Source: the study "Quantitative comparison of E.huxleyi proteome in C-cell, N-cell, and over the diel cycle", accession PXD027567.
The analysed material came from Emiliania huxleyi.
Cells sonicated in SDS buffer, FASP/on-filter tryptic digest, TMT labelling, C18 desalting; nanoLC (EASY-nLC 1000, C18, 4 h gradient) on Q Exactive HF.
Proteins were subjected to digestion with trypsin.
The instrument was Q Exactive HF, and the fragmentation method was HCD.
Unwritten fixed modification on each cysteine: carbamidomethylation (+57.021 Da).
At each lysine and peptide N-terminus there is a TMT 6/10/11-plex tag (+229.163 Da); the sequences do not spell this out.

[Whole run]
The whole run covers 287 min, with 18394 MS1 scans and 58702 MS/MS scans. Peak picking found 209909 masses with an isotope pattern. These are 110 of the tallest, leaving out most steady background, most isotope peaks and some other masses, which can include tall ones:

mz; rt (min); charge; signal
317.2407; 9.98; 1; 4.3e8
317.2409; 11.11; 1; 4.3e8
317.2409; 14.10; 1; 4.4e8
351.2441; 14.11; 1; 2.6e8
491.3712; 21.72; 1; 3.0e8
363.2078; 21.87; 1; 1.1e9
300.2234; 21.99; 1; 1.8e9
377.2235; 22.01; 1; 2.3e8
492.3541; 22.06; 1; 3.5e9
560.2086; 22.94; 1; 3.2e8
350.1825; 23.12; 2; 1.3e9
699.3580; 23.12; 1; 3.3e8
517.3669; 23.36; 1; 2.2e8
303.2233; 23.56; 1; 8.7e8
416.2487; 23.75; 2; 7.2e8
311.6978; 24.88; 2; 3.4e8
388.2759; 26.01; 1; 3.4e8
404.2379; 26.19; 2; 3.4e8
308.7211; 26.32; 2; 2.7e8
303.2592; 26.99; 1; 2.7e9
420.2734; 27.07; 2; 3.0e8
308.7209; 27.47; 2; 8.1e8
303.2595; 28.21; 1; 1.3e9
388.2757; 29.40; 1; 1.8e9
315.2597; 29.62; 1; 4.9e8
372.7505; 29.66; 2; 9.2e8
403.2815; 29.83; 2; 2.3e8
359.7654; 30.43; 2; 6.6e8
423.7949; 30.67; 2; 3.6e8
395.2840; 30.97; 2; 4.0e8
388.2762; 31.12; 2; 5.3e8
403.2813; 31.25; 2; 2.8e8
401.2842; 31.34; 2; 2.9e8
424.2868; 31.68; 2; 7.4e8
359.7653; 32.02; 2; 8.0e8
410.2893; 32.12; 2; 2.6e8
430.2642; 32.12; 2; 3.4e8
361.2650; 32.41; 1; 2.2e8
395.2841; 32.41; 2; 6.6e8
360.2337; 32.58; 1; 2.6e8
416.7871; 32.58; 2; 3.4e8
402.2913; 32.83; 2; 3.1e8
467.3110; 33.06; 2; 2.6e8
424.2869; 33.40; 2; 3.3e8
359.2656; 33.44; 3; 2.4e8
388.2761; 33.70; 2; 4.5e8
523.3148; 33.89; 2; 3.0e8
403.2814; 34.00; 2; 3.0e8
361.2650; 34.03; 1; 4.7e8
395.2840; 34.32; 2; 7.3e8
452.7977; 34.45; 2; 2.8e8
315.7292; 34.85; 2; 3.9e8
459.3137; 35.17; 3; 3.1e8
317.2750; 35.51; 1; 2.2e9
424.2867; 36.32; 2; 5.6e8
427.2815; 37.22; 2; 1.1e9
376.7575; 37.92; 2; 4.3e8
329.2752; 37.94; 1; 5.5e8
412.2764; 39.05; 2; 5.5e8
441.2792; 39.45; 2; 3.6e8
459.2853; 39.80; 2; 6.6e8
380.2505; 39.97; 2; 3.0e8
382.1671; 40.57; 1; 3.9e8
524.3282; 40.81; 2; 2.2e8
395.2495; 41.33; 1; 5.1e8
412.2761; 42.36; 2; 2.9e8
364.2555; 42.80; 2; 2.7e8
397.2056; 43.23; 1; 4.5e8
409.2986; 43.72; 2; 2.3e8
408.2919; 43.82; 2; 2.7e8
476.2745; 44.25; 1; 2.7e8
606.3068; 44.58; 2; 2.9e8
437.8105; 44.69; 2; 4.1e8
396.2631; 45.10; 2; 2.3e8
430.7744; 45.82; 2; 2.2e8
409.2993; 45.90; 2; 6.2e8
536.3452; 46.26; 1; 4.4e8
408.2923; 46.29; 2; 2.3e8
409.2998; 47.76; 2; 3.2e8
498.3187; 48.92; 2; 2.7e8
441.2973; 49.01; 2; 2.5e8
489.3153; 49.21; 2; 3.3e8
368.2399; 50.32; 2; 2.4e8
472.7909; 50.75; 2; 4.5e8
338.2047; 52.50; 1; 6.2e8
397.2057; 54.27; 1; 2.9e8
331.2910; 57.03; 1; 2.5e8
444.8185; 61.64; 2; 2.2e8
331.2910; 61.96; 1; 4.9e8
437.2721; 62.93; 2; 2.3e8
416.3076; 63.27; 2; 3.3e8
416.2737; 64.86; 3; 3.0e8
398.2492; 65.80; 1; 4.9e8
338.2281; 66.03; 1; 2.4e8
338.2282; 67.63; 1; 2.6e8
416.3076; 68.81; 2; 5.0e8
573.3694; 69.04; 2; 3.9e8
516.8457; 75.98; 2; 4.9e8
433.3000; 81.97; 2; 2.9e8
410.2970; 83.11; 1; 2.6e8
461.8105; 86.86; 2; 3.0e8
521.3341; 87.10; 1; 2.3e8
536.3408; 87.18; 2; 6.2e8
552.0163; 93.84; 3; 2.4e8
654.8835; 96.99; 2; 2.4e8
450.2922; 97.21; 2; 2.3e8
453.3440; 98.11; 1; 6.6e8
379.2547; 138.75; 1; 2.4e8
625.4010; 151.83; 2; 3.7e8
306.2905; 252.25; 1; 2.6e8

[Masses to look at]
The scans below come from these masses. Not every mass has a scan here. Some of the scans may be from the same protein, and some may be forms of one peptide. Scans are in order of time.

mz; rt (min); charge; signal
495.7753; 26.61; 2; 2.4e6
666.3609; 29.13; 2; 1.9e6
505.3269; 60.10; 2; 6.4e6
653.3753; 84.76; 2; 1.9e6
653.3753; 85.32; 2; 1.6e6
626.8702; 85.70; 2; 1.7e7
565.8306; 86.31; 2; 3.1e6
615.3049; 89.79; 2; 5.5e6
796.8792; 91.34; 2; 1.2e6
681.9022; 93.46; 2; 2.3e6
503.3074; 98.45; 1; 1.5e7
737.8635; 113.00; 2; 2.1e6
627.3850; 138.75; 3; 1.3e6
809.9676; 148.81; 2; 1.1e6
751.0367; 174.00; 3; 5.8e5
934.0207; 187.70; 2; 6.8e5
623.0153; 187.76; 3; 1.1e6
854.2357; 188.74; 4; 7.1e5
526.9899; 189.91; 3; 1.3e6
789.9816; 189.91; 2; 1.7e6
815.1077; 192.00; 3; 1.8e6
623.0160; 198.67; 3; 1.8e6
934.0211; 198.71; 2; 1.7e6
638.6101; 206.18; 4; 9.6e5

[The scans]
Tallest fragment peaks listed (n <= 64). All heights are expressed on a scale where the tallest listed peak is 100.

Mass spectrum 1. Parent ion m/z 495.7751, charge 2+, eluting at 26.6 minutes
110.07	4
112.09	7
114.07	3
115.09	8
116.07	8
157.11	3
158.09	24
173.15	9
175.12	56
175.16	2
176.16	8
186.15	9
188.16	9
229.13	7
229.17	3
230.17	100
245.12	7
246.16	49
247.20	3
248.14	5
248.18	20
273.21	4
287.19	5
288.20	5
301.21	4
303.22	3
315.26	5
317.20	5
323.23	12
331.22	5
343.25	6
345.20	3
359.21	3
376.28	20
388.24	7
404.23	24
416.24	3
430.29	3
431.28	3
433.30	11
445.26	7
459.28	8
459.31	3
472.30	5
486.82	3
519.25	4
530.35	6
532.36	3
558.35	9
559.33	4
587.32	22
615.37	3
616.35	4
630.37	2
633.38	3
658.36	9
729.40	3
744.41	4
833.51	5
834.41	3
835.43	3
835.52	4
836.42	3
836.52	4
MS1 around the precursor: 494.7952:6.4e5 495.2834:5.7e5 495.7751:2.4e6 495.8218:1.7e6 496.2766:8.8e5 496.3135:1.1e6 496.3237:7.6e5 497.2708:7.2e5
Best match: IEDAASR
Confidence in the match: likely, 70%
Lower-ranked matches: LEDAASR (unlikely, 15%); something else (unlikely, 15%)
Leucine and isoleucine cannot be told apart here.
Protein: Acetyl-coenzyme A synthetase (EMIHUDRAFT_451133, R1CA29)
Peak assignments for the leading candidate: immonium R-NH3 112.09; y1-H2O 157.11; y1-NH3 158.09; y1 175.12; whole tag 230.17; y2-NH3 245.12; a1 315.26; b1 343.25; y4 404.23; b2 472.30; y5 519.25; a3 559.33; b3 587.32; a4 630.37; b4 658.36; b5 729.40

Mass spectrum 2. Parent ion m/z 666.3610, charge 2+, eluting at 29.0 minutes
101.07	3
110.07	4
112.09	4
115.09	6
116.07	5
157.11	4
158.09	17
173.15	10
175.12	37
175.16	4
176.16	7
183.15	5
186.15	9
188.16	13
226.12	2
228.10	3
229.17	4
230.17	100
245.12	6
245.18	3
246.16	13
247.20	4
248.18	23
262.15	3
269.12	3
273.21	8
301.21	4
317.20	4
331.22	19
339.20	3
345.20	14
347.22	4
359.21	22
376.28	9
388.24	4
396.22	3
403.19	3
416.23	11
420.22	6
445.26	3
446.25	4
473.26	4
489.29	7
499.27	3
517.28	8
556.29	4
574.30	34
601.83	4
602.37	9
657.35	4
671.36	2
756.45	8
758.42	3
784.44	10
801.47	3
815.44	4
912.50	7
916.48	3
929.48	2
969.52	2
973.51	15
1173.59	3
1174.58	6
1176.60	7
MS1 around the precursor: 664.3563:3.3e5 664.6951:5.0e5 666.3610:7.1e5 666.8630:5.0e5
Best match: EGTGPLQGTSR
Confidence in the match: confident, 99%
Protein: Acetyl-coenzyme A synthetase (EMIHUDRAFT_451133, R1CA29)
Peak assignments: immonium Q 101.07; immonium R-NH3 112.09; y1-H2O 157.11; y1-NH3 158.09; y1 175.12; whole tag 230.17; y2-NH3 245.12; y2 262.15; a1 331.22; PLQ internal 339.20; b1 359.21; a2 388.24; GPLQ internal 396.22; y4-NH3 403.19; b2 416.23; y4 420.22; a3 489.29; b3-H2O 499.27; b3 517.28; b4-H2O 556.29; b4 574.30; p-H2O 2+ 657.35; b5 671.36; a6 756.45; y7 758.42; b6 784.44; y8 815.44; b7 912.50; y9 916.48; b8 969.52; y10 973.51

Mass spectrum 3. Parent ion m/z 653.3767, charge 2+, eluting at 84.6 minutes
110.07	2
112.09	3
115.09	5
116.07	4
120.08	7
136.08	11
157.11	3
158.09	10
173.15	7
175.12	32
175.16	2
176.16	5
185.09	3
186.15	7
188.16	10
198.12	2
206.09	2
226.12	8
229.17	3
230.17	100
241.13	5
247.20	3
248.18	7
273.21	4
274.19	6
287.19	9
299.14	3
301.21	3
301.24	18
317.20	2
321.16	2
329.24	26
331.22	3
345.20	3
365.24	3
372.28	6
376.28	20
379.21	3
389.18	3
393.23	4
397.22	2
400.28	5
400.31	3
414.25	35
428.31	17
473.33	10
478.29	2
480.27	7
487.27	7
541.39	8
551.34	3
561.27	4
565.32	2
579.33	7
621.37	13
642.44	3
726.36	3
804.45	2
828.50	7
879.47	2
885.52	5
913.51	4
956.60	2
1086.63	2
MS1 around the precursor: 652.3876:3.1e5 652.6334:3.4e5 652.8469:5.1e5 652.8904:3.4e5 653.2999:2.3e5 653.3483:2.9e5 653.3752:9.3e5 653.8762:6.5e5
Best match: VVITADGVM[+15.9949]R
Confidence in the match: confident, 99%
Protein: Acetyl-coenzyme A synthetase (EMIHUDRAFT_451133, R1CA29)
Peak assignments: immonium R-NH3 112.09; y1-H2O 157.11; y1-NH3 158.09; y1 175.12; whole tag 230.17; a1 301.24; b1 329.24; a2 400.31; y4-CH4SO 414.25; b2 428.31; b3 541.39; p-CH4SO 2+ 621.37; b4 642.44; b6 828.50; b7 885.52; y9-CH4SO 913.51

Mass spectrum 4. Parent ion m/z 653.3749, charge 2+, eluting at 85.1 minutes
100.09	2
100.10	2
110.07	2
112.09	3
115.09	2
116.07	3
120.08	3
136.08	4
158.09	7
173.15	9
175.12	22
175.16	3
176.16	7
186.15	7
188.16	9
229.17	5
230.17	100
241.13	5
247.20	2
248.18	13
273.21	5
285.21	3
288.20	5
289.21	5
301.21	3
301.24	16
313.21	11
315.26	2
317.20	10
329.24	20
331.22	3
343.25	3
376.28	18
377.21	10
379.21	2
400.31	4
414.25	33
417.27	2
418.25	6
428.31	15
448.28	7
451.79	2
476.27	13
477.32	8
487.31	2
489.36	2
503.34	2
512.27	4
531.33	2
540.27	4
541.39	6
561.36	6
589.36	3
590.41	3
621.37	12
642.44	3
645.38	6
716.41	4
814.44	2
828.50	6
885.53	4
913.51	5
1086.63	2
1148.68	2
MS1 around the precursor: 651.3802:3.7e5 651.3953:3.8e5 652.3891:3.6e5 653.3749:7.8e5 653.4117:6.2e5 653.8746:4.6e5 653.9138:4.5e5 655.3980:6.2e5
Same precursor as scan 3. Shared peaks include that scan's b1, b2, b3, b4, b6, b7 and y1.
Best match: VVITADGVM[+15.9949]R
Confidence in the match: confident, 99%
Protein: Acetyl-coenzyme A synthetase (EMIHUDRAFT_451133, R1CA29)
Peak assignments: immonium R-NH3 112.09; y1-NH3 158.09; y1 175.12; whole tag 230.17; a1 301.24; b1 329.24; a2 400.31; y4-CH4SO 414.25; b2 428.31; b3 541.39; p-CH4SO 2+ 621.37; b4 642.44; y8-CH4SO 814.44; b6 828.50; b7 885.53; y9-CH4SO 913.51

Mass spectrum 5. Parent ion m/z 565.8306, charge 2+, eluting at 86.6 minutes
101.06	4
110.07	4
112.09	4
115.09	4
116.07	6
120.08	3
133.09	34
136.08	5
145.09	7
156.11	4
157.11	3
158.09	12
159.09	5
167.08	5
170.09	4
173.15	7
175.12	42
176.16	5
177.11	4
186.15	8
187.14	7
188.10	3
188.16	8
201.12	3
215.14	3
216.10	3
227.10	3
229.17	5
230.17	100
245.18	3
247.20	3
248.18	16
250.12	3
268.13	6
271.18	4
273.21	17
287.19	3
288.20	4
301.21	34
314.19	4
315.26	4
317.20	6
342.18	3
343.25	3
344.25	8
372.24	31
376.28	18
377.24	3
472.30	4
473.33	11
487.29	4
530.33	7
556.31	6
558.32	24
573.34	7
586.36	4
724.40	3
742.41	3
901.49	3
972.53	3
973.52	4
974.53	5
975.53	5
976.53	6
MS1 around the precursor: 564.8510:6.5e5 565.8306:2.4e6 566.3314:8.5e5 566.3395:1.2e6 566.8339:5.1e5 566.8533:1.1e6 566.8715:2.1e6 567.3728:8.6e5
Best match: AAWPSTIR
Confidence in the match: probable, 85%
Lower-ranked matches: something else (unlikely, 15%)
Protein: Acetyl-coenzyme A synthetase (EMIHUDRAFT_451133, R1CA29)
Peak assignments: immonium R-NH3 112.09; y1-H2O 157.11; y1-NH3 158.09; immonium W 159.09; y1 175.12; whole tag 230.17; y2-NH3 271.18; a1 273.21; y2 288.20; b1 301.21; a2 344.25; b2 372.24; a3 530.33; y5-NH3 556.31; b3 558.32; y5 573.34; b5-H2O 724.40; b5 742.41

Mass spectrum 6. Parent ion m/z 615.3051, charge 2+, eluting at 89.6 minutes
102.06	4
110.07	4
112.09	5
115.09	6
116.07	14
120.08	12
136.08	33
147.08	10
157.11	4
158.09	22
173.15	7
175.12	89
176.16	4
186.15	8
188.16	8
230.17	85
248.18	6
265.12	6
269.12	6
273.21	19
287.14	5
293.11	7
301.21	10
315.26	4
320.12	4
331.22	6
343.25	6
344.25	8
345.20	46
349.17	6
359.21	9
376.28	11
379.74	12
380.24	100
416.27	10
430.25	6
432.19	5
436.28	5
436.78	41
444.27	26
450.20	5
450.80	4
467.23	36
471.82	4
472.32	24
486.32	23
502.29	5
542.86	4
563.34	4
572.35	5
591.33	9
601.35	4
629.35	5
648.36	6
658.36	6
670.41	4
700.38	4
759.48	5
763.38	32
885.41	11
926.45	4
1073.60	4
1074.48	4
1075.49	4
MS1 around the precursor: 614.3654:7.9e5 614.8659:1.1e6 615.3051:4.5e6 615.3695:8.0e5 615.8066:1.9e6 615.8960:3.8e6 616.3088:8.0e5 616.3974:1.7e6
Best match: DVFGDYER
Confidence in the match: confident, 99%
Protein: Acetyl-coenzyme A synthetase (EMIHUDRAFT_451133, R1CA29)
Peak assignments: immonium E 102.06; immonium R-NH3 112.09; immonium F 120.08; immonium Y 136.08; y1-H2O 157.11; y1-NH3 158.09; y1 175.12; whole tag 230.17; y2-NH3 287.14; FGD internal 320.12; b1 345.20; a2 416.27; b2 444.27; y3-NH3 450.20; y3 467.23; a3 563.34; b3 591.33; b4 648.36; b5 763.38; y7 885.41; b6 926.45

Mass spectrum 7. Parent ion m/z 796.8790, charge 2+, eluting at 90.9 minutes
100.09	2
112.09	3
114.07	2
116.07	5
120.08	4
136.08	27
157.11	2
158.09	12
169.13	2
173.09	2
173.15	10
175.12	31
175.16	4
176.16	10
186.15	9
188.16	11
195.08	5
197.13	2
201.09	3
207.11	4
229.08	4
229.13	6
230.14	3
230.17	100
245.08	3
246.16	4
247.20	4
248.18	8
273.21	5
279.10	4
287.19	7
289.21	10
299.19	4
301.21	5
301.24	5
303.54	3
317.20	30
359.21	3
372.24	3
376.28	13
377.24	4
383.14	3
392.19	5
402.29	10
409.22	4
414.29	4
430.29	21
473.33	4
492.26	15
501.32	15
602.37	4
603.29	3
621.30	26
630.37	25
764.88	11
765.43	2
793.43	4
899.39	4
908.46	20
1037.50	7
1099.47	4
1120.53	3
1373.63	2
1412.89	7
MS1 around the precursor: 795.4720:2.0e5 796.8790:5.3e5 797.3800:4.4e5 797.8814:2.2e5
Best match: SLAEYDEM[+15.9949]YAR
Confidence in the match: confident, 99%
Protein: Acetyl-coenzyme A synthetase (EMIHUDRAFT_451133, R1CA29)
Peak assignments: immonium R-NH3 112.09; immonium Y 136.08; y1-H2O 157.11; y1-NH3 158.09; AE-CO internal 173.09; y1 175.12; AE internal 201.09; y2-NH3 229.13; whole tag 230.17; DE internal 245.08; y2 246.16; YD internal 279.10; a1 289.21; b1 317.20; y3-NH3 392.19; a2 402.29; y3 409.22; b2 430.29; a3 473.33; y4-CH4SO 492.26; b3 501.32; a4 602.37; y5-CH4SO 621.30; b4 630.37; p-CH4SO 2+ 764.88; a5 765.43; b5 793.43; y7-CH4SO 899.39; b6 908.46; b7 1037.50; y9-CH4SO 1099.47; b8-CH4SO 1120.53

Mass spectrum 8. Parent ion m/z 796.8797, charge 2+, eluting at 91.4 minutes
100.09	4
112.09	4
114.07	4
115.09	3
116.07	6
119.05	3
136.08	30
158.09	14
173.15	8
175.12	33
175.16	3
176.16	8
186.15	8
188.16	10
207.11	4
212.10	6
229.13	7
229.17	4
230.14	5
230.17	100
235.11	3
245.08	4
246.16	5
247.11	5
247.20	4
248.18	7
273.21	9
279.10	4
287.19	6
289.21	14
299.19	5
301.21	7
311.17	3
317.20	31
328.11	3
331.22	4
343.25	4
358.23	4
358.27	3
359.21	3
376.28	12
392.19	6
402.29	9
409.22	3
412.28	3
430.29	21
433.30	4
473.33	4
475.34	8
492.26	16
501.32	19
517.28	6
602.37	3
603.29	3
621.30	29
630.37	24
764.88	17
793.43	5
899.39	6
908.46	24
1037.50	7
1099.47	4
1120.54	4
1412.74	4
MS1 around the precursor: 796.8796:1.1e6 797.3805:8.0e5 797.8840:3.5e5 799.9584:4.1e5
The same precursor as scan 7. The peaks in common include that scan's b3, b4, b5, b6, b7, y1, y2 and y3.
Best match: SLAEYDEM[+15.9949]YAR
Confidence in the match: confident, 99%
Protein: Acetyl-coenzyme A synthetase (EMIHUDRAFT_451133, R1CA29)
Peak assignments: immonium R-NH3 112.09; immonium Y 136.08; y1-NH3 158.09; y1 175.12; YA-CO internal 207.11; y2-NH3 229.13; whole tag 230.17; YA internal 235.11; DE internal 245.08; y2 246.16; YD internal 279.10; a1 289.21; b1 317.20; y3-NH3 392.19; a2 402.29; y3 409.22; b2-H2O 412.28; b2 430.29; a3 473.33; y4-CH4SO 492.26; b3 501.32; a4 602.37; y5-CH4SO 621.30; b4 630.37; p-CH4SO 2+ 764.88; b5 793.43; y7-CH4SO 899.39; b6 908.46; b7 1037.50; y9-CH4SO 1099.47; b8-CH4SO 1120.54

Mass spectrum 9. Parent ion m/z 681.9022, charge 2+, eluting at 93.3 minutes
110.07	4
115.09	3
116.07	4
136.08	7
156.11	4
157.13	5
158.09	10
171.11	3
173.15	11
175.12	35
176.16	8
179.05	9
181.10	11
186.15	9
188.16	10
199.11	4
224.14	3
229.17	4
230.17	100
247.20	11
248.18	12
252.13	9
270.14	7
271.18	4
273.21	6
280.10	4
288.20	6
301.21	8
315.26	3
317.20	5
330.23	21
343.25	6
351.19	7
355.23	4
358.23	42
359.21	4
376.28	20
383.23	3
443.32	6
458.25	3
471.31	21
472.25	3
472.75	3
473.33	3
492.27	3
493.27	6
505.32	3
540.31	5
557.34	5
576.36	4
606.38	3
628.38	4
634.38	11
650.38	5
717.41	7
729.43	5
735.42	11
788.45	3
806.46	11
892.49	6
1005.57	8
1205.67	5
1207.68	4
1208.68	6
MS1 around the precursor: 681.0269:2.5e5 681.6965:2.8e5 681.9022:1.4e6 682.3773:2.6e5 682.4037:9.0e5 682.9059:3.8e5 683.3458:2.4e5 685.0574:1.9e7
Best match: QLYTAPTAIR
Confidence in the match: confident, 99%
Protein: Acetyl-coenzyme A synthetase (EMIHUDRAFT_451133, R1CA29)
Peak assignments: immonium Y 136.08; y1-NH3 158.09; y1 175.12; whole tag 230.17; TAP-H2O internal 252.13; TAP internal 270.14; y2-NH3 271.18; y2 288.20; a1 330.23; b1 358.23; PTAI internal 383.23; a2 443.32; b2 471.31; y5-NH3 540.31; y5 557.34; a3 606.38; y6 628.38; b3 634.38; b4-H2O 717.41; y7 729.43; b4 735.42; b5-H2O 788.45; b5 806.46; y8 892.49; y9 1005.57

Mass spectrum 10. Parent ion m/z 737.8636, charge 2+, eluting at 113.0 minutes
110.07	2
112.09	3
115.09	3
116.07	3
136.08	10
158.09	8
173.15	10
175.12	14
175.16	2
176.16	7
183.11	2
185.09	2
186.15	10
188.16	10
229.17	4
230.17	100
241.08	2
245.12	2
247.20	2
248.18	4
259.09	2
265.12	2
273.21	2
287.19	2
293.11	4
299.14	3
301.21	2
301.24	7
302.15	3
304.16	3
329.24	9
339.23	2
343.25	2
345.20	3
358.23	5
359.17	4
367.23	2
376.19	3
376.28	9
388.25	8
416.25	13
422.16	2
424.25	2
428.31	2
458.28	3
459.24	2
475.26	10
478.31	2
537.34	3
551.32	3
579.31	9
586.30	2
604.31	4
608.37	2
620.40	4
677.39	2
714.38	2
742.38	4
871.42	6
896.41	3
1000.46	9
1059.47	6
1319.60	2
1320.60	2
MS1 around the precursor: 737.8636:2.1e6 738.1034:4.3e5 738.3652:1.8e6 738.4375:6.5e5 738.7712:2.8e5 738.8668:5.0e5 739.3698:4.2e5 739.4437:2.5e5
Best match: WYYEEVGGSR
Confidence in the match: confident, 99%
Protein: Acetyl-coenzyme A synthetase (EMIHUDRAFT_451133, R1CA29)
Peak assignments: immonium R-NH3 112.09; immonium Y 136.08; y1-NH3 158.09; y1 175.12; whole tag 230.17; y2-NH3 245.12; y3-NH3 302.15; y4-NH3 359.17; y4 376.19; a1 388.25; b1 416.25; YEE internal 422.16; y5 475.26; a2 551.32; b2 579.31; y6-H2O 586.30; y6 604.31; a3 714.38; b3 742.38; b4 871.42; y8 896.41; b5 1000.46; y9 1059.47

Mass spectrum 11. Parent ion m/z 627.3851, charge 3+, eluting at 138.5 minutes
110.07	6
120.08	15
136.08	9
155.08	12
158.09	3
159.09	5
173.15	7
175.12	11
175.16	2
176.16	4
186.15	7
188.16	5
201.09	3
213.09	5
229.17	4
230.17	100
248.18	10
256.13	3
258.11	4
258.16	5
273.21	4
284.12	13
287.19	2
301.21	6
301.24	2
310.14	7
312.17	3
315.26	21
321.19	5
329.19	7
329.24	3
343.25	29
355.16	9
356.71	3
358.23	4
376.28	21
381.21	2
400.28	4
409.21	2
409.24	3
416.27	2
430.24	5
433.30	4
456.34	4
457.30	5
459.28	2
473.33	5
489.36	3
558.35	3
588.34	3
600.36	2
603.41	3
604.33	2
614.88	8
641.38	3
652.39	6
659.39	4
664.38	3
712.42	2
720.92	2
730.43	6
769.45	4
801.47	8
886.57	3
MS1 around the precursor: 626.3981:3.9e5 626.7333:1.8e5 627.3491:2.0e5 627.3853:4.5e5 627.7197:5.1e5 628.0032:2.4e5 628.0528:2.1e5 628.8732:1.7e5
Best match: LPPDVSGVSLKPGR
Confidence in the match: confident, 99%
Protein: Acetyl-coenzyme A synthetase (EMIHUDRAFT_451133, R1CA29)
Peak assignments: y1-NH3 158.09; y1 175.12; whole tag 230.17; PPD internal 310.14; y3-NH3 312.17; a1 315.26; y3 329.19; b1 343.25; y5 2+ 400.28; PPDV internal 409.21; y10 2+ 614.88; b4 652.39; y12 2+ 720.92; y13 2+ 769.45; y6 886.57

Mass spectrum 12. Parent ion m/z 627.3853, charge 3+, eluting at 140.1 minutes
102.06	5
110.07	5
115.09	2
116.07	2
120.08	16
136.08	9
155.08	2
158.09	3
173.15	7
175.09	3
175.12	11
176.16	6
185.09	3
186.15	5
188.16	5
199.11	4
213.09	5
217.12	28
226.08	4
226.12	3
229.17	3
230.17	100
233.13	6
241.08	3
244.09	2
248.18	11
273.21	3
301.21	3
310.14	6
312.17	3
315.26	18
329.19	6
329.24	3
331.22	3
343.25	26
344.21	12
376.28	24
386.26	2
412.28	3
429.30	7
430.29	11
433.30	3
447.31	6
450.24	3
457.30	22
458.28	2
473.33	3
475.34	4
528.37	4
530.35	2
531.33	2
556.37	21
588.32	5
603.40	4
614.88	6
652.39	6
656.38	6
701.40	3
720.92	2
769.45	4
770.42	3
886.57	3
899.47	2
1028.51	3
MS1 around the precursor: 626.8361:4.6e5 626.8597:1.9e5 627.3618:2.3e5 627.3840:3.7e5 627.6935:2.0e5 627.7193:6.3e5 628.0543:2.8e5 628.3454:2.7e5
The same precursor as scan 11, but 2 min later. The peaks in common include scan 11's b1, b4, y1, y3, y6, y10 2+, y12 2+ and y13 2+.
Best match: LPPDVSGVSLKPGR
Confidence in the match: probable, 90%
Protein: Acetyl-coenzyme A synthetase (EMIHUDRAFT_451133, R1CA29)
Peak assignments: y1-NH3 158.09; y1 175.12; whole tag 230.17; y3-NH3 312.17; a1 315.26; y3 329.19; b1 343.25; y10 2+ 614.88; b4 652.39; y12 2+ 720.92; y13 2+ 769.45; y6 886.57

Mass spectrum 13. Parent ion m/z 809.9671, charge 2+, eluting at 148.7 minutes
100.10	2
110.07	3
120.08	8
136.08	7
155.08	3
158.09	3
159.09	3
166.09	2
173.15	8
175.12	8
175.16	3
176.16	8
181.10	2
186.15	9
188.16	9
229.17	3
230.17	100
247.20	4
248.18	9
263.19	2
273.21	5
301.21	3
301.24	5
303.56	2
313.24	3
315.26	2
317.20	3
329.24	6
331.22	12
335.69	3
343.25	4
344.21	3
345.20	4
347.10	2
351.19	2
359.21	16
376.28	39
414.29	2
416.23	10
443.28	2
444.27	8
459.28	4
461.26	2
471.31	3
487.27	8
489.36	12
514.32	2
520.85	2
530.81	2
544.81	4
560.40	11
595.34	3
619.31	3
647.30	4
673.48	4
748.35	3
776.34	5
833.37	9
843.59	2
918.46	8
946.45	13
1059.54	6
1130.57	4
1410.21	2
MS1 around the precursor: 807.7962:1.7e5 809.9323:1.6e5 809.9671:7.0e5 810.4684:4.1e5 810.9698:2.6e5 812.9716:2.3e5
Best match: EGACEGLLAIK
Confidence in the match: confident, 99%
Protein: Acetyl-coenzyme A synthetase (EMIHUDRAFT_451133, R1CA29)
Peak assignments: whole tag 230.17; a1 331.22; CEG internal 347.10; b1 359.21; y1 376.28; b2 416.23; a3 459.28; b3 487.27; y2 489.36; y3 560.40; a4 619.31; b4 647.30; y4 673.48; a5 748.35; b5 776.34; b6 833.37; y6 843.59; a7 918.46; b7 946.45; b8 1059.54; b9 1130.57

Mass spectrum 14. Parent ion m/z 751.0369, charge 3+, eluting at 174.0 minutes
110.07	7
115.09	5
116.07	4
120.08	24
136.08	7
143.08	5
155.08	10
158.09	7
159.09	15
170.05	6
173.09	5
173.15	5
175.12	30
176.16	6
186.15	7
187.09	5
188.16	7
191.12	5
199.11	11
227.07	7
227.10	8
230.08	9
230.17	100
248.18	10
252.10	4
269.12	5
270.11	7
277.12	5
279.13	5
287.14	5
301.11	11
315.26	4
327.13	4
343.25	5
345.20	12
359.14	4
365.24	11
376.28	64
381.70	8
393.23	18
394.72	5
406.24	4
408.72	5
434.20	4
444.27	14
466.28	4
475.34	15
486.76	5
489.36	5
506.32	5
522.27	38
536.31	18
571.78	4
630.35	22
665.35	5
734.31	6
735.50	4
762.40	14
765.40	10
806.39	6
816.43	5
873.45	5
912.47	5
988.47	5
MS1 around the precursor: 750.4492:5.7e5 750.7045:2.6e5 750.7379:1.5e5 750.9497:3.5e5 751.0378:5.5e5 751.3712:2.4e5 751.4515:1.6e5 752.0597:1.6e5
Best match: DVWWGDATAAADPECK with an M+1 precursor
Confidence in the match: confident, 99%
Protein: Acetyl-coenzyme A synthetase (EMIHUDRAFT_451133, R1CA29)
Peak assignments: immonium W 159.09; whole tag 230.17; b1 345.20; WGD internal 359.14; y1 376.28; y4 2+ 381.70; b2 444.27; y2 536.31; b3 630.35; y3 665.35; y4 762.40; b4 816.43; b5 873.45; b6 988.47

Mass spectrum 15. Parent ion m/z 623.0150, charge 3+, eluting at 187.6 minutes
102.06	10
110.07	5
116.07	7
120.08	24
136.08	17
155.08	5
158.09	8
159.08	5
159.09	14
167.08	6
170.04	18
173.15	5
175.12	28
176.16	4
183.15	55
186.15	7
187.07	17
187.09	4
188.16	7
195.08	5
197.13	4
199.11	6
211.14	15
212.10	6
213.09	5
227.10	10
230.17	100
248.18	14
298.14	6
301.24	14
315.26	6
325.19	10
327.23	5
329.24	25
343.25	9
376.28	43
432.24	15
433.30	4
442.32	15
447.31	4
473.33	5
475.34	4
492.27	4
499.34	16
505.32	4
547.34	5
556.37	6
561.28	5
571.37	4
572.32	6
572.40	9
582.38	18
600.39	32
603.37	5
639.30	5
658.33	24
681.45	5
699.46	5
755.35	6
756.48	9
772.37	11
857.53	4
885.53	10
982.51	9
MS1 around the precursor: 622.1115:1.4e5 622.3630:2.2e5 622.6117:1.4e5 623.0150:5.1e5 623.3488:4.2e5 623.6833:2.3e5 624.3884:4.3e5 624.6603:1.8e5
Best match: LLGSVGEPINPEAWR
Confidence in the match: confident, 99%
Protein: Acetyl-coenzyme A synthetase (EMIHUDRAFT_451133, R1CA29)
Peak assignments: immonium E 102.06; y1-NH3 158.09; immonium W 159.09; y1 175.12; whole tag 230.17; PEA internal 298.14; a1 315.26; PIN internal 325.19; b1 343.25; y3 432.24; y4 561.28; a4 572.40; b4-H2O 582.38; b4 600.39; y5 658.33; b5-H2O 681.45; b5 699.46; y6-NH3 755.35; b6 756.48; y6 772.37; a7 857.53; b7 885.53; y8 982.51

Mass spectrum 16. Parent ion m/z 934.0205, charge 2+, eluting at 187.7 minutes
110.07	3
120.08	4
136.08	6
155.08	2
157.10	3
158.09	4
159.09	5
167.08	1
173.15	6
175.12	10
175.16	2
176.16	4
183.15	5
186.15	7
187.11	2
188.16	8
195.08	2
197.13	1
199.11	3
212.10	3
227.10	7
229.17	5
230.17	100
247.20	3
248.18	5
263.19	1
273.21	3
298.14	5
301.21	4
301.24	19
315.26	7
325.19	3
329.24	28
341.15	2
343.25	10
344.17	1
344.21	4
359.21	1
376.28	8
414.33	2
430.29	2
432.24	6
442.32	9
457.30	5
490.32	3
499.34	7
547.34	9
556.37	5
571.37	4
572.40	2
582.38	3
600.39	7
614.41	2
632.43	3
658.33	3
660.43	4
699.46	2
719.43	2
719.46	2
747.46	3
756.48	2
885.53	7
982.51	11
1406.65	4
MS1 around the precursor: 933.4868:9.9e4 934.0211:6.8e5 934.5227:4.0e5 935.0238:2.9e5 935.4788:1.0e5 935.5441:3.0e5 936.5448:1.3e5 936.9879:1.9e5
The same neutral mass as scan 15, in a different charge state and at about the same time. Shared peaks include scan 15's b4, b5, b6, b7, y1, y3, y5 and y8.
Best match: LLGSVGEPINPEAWR
Confidence in the match: confident, 99%
Protein: Acetyl-coenzyme A synthetase (EMIHUDRAFT_451133, R1CA29)
Peak assignments: y1-NH3 158.09; immonium W 159.09; y1 175.12; whole tag 230.17; a1 315.26; b1 343.25; y2-NH3 344.17; y3 432.24; a4 572.40; b4-H2O 582.38; b4 600.39; y5 658.33; b5 699.46; b6 756.48; b7 885.53; y8 982.51

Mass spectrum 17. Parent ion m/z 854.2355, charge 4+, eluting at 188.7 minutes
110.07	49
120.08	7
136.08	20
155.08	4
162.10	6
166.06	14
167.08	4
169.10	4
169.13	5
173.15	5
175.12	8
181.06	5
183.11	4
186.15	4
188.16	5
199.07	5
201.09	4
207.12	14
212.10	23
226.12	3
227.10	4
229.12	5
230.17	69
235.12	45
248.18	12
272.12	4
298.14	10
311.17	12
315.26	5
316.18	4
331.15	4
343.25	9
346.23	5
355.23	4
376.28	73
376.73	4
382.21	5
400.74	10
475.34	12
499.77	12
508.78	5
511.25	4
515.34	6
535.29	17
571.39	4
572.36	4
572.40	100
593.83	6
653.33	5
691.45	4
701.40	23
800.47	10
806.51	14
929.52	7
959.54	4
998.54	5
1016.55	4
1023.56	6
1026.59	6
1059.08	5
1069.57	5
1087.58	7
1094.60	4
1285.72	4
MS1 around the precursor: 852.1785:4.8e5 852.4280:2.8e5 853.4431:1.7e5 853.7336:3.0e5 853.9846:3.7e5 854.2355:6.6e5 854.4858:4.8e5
Best match: IGTAEVESAVVLHPNVAEAAVVGYPHPVK with an M+2 precursor
Confidence in the match: confident, 99%
Protein: Acetyl-coenzyme A synthetase (EMIHUDRAFT_451133, R1CA29)
Peak assignments: immonium H 110.07; immonium Y 136.08; AE internal 201.09; HP-CO internal 207.12; PN internal 212.10; EV internal 229.12; whole tag 230.17; HP internal 235.12; AEA internal 272.12; PNV internal 311.17; a1 315.26; b1 343.25; y4 2+ 355.23; y1 376.28; PNVA internal 382.21; y2 475.34; PNVAE internal 511.25; b4 572.36; y3 572.40; y4-H2O 691.45; b5 701.40; b6 800.47; y5 806.51; b7 929.52; b8-H2O 998.54; b8 1016.55; b18 2+ 1023.56; y7 1026.59; b19 2+ 1059.08; b9-H2O 1069.57; b9 1087.58; b20 2+ 1094.60; b11 1285.72

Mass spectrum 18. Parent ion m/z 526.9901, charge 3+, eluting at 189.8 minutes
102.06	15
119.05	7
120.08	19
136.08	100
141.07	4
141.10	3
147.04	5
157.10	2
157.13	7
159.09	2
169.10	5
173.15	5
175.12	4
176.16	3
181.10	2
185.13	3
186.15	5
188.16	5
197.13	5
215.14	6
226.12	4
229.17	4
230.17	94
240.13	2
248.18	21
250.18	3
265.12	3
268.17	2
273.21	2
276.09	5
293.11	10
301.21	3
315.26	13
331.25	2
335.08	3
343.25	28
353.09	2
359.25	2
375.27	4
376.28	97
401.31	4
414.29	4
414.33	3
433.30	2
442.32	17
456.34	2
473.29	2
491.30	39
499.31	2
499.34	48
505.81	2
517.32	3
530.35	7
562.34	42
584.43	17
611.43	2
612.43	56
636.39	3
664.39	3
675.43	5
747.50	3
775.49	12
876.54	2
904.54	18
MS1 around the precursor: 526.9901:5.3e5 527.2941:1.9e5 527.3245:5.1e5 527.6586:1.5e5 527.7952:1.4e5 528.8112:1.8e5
Best match: LVGLYEIADK
Confidence in the match: confident, 99%
Protein: Acetyl-coenzyme A synthetase (EMIHUDRAFT_451133, R1CA29)
Peak assignments: immonium E 102.06; immonium Y 136.08; VG internal 157.10; IA-CO internal 157.13; IA internal 185.13; whole tag 230.17; YE-CO internal 265.12; YE internal 293.11; a1 315.26; b1 343.25; y1-NH3 359.25; y1 376.28; a2 414.33; b2 442.32; y2-H2O 473.29; y2 491.30; b3 499.34; y3 562.34; a4 584.43; b4 612.43; y4 675.43; a5 747.50; b5 775.49; a6 876.54; b6 904.54

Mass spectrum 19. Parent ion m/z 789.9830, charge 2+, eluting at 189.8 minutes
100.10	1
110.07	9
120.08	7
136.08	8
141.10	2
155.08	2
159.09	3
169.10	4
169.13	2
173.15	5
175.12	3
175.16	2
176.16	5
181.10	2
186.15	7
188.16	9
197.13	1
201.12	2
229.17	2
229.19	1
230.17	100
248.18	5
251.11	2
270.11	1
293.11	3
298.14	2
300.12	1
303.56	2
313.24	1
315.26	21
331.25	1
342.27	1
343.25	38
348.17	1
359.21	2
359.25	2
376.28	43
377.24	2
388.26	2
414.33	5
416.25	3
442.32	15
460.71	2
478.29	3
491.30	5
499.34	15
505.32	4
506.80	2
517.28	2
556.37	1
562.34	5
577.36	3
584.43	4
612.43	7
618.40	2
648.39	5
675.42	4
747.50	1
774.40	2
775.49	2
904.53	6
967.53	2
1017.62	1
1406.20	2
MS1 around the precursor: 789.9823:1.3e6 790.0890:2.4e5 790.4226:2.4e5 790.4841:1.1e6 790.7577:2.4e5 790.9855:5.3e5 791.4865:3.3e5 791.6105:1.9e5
Same neutral mass as scan 18, in a different charge state and at about the same time. Recurring here: scan 18's b3, b4, b5, b6, y1, y2, y3 and y4.
Best match: LVGLYEIADK
Confidence in the match: confident, 99%
Protein: Acetyl-coenzyme A synthetase (EMIHUDRAFT_451133, R1CA29)
Peak assignments: immonium Y 136.08; whole tag 230.17; YE internal 293.11; a1 315.26; b1 343.25; y1-NH3 359.25; y1 376.28; a2 414.33; b2 442.32; y2 491.30; b3 499.34; y3 562.34; a4 584.43; b4 612.43; y4 675.42; a5 747.50; b5 775.49; b6 904.53; y6 967.53; b7 1017.62

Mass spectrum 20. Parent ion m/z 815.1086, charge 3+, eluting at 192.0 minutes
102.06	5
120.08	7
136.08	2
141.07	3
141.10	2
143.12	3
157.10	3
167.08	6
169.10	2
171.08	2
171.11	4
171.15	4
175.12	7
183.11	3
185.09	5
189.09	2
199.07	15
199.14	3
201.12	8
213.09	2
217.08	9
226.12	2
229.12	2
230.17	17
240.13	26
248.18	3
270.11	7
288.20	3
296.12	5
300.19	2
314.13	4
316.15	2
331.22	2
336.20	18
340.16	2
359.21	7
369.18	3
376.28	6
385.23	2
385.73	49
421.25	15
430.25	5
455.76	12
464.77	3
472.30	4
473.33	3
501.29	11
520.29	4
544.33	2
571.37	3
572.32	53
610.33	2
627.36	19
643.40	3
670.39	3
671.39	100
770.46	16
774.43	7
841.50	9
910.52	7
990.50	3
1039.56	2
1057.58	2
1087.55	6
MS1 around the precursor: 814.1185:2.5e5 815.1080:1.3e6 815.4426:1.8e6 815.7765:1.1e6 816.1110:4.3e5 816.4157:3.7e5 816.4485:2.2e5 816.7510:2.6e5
Best match: EAAAVVASEVVTPSEFPAGNLR
Confidence in the match: confident, 99%
Protein: Acetyl-coenzyme A synthetase (EMIHUDRAFT_451133, R1CA29)
Peak assignments: immonium E 102.06; immonium F 120.08; PA-CO internal 141.10; AV-CO internal 143.12; PS-CO internal 157.10; PS-H2O internal 167.08; PA internal 169.10; AV internal 171.11; VV-CO internal 171.15; y1 175.12; VT-H2O internal 183.11; PS internal 185.09; SE-CO internal 189.09; SE-H2O internal 199.07; VV internal 199.14; VT internal 201.12; SE internal 217.08; PAG internal 226.12; EV internal 229.12; whole tag 230.17; y2 288.20; PSE-H2O internal 296.12; VVT internal 300.19; PSE internal 314.13; SEV internal 316.15; a1 331.22; PAGN internal 340.16; b1 359.21; b2 430.25; b3 501.29; a4 544.33; b4 572.32; y6-NH3 610.33; y6 627.36; a5 643.40; b5 671.39; b6 770.46; y7 774.43; b7 841.50; b8-H2O 910.52; y9 990.50; b9-H2O 1039.56; b9 1057.58; y10 1087.55

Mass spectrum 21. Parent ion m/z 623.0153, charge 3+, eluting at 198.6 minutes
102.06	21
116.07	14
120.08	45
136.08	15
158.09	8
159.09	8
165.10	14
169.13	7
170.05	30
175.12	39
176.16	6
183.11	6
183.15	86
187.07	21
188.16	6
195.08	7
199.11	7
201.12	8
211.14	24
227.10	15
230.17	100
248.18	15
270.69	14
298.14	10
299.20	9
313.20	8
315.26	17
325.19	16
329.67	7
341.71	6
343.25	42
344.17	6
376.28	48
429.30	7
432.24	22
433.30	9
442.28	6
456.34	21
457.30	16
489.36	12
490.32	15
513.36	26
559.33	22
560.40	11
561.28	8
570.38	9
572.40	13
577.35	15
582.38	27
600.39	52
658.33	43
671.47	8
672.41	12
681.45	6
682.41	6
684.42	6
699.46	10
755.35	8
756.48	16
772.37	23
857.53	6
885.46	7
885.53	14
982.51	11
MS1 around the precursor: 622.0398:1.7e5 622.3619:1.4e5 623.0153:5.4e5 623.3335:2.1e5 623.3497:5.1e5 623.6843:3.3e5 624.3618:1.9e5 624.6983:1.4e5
The same precursor as scan 15, but 11 min later. Recurring here: scan 15's b6, b7, y1, y3, y4, y5, y6 and y8.
Best match: LLGSVGEPINPEAWR
Confidence in the match: confident, 99%
Protein: Acetyl-coenzyme A synthetase (EMIHUDRAFT_451133, R1CA29)
Peak assignments: immonium E 102.06; y1-NH3 158.09; immonium W 159.09; y1 175.12; whole tag 230.17; PEA internal 298.14; a1 315.26; PIN internal 325.19; y5 2+ 329.67; b1 343.25; y2-NH3 344.17; y3 432.24; b2 456.34; b3 513.36; y4 561.28; a4 572.40; b4-H2O 582.38; b4 600.39; y5 658.33; a5 671.47; b5-H2O 681.45; b5 699.46; y6-NH3 755.35; b6 756.48; y6 772.37; a7 857.53; y7 885.46; b7 885.53; y8 982.51

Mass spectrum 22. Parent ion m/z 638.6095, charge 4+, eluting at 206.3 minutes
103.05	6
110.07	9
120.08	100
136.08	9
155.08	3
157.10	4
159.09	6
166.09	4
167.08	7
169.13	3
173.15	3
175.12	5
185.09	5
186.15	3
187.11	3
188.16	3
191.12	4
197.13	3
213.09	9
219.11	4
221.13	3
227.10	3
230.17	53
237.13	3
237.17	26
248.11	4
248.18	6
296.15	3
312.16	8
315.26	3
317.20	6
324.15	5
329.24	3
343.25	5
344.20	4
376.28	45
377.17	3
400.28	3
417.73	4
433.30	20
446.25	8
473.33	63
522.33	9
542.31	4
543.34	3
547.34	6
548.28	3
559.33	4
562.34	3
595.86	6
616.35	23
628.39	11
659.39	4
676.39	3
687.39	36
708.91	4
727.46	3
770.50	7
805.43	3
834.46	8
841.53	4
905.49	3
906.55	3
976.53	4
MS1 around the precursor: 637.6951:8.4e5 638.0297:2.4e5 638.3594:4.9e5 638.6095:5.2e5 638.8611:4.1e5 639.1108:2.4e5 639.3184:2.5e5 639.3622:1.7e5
Best match: SEIGAFAAPDVVHWAPSLPK with an M+1 precursor
Confidence in the match: confident, 99%
Protein: Acetyl-coenzyme A synthetase (EMIHUDRAFT_451133, R1CA29)
Peak assignments: immonium H 110.07; immonium F 120.08; PS-CO internal 157.10; immonium W 159.09; PS-H2O internal 167.08; PS internal 185.09; AF-CO internal 191.12; PD internal 213.09; AF internal 219.11; whole tag 230.17; VH internal 237.13; y2 2+ 237.17; HW-CO internal 296.15; PDV internal 312.16; b1 317.20; HW internal 324.15; y1 376.28; b2 446.25; y2 473.33; PDVVH internal 548.28; b3 559.33; b4 616.35; a5 659.39; b5 687.39; y5 770.50; b6 834.46; y6 841.53; b7 905.49; b8 976.53

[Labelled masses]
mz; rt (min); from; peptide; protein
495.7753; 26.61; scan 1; IEDAASR (I or L uncertain); Acetyl-coenzyme A synthetase (R1CA29)
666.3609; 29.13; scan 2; EGTGPLQGTSR; Acetyl-coenzyme A synthetase (R1CA29)
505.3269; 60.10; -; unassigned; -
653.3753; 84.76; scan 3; VVITADGVM[+15.9949]R; Acetyl-coenzyme A synthetase (R1CA29)
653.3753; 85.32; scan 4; VVITADGVM[+15.9949]R; Acetyl-coenzyme A synthetase (R1CA29)
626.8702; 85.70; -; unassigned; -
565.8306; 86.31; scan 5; AAWPSTIR; Acetyl-coenzyme A synthetase (R1CA29)
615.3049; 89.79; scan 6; DVFGDYER; Acetyl-coenzyme A synthetase (R1CA29)
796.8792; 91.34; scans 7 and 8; SLAEYDEM[+15.9949]YAR; Acetyl-coenzyme A synthetase (R1CA29)
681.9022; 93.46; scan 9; QLYTAPTAIR; Acetyl-coenzyme A synthetase (R1CA29)
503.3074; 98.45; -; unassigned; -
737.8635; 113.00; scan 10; WYYEEVGGSR; Acetyl-coenzyme A synthetase (R1CA29)
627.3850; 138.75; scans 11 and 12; LPPDVSGVSLKPGR; Acetyl-coenzyme A synthetase (R1CA29)
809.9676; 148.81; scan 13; EGACEGLLAIK; Acetyl-coenzyme A synthetase (R1CA29)
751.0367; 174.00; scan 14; DVWWGDATAAADPECK with an M+1 precursor; Acetyl-coenzyme A synthetase (R1CA29)
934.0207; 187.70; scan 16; LLGSVGEPINPEAWR; Acetyl-coenzyme A synthetase (R1CA29)
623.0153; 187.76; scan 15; LLGSVGEPINPEAWR; Acetyl-coenzyme A synthetase (R1CA29)
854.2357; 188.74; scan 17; IGTAEVESAVVLHPNVAEAAVVGYPHPVK with an M+2 precursor; Acetyl-coenzyme A synthetase (R1CA29)
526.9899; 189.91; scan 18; LVGLYEIADK; Acetyl-coenzyme A synthetase (R1CA29)
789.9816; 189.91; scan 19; LVGLYEIADK; Acetyl-coenzyme A synthetase (R1CA29)
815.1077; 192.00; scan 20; EAAAVVASEVVTPSEFPAGNLR; Acetyl-coenzyme A synthetase (R1CA29)
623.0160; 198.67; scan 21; LLGSVGEPINPEAWR; Acetyl-coenzyme A synthetase (R1CA29)
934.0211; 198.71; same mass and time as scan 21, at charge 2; LLGSVGEPINPEAWR; Acetyl-coenzyme A synthetase (R1CA29)
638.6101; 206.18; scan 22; SEIGAFAAPDVVHWAPSLPK with an M+1 precursor; Acetyl-coenzyme A synthetase (R1CA29)

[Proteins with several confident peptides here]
- Scans 1, 2, 3, 4, 5, 6, 7, 8, 9, 10, 11, 12, 13, 14, 15, 16, 17, 18, 19, 20, 21 and 22: 16 peptides of Acetyl-coenzyme A synthetase (EMIHUDRAFT_451133, R1CA29). These scans cover residues 40-72, 221-237, 241-250, 269-298, 402-411, 416-426, 431-455, 507-533, 583-611 and 641-660 of its 739 residues.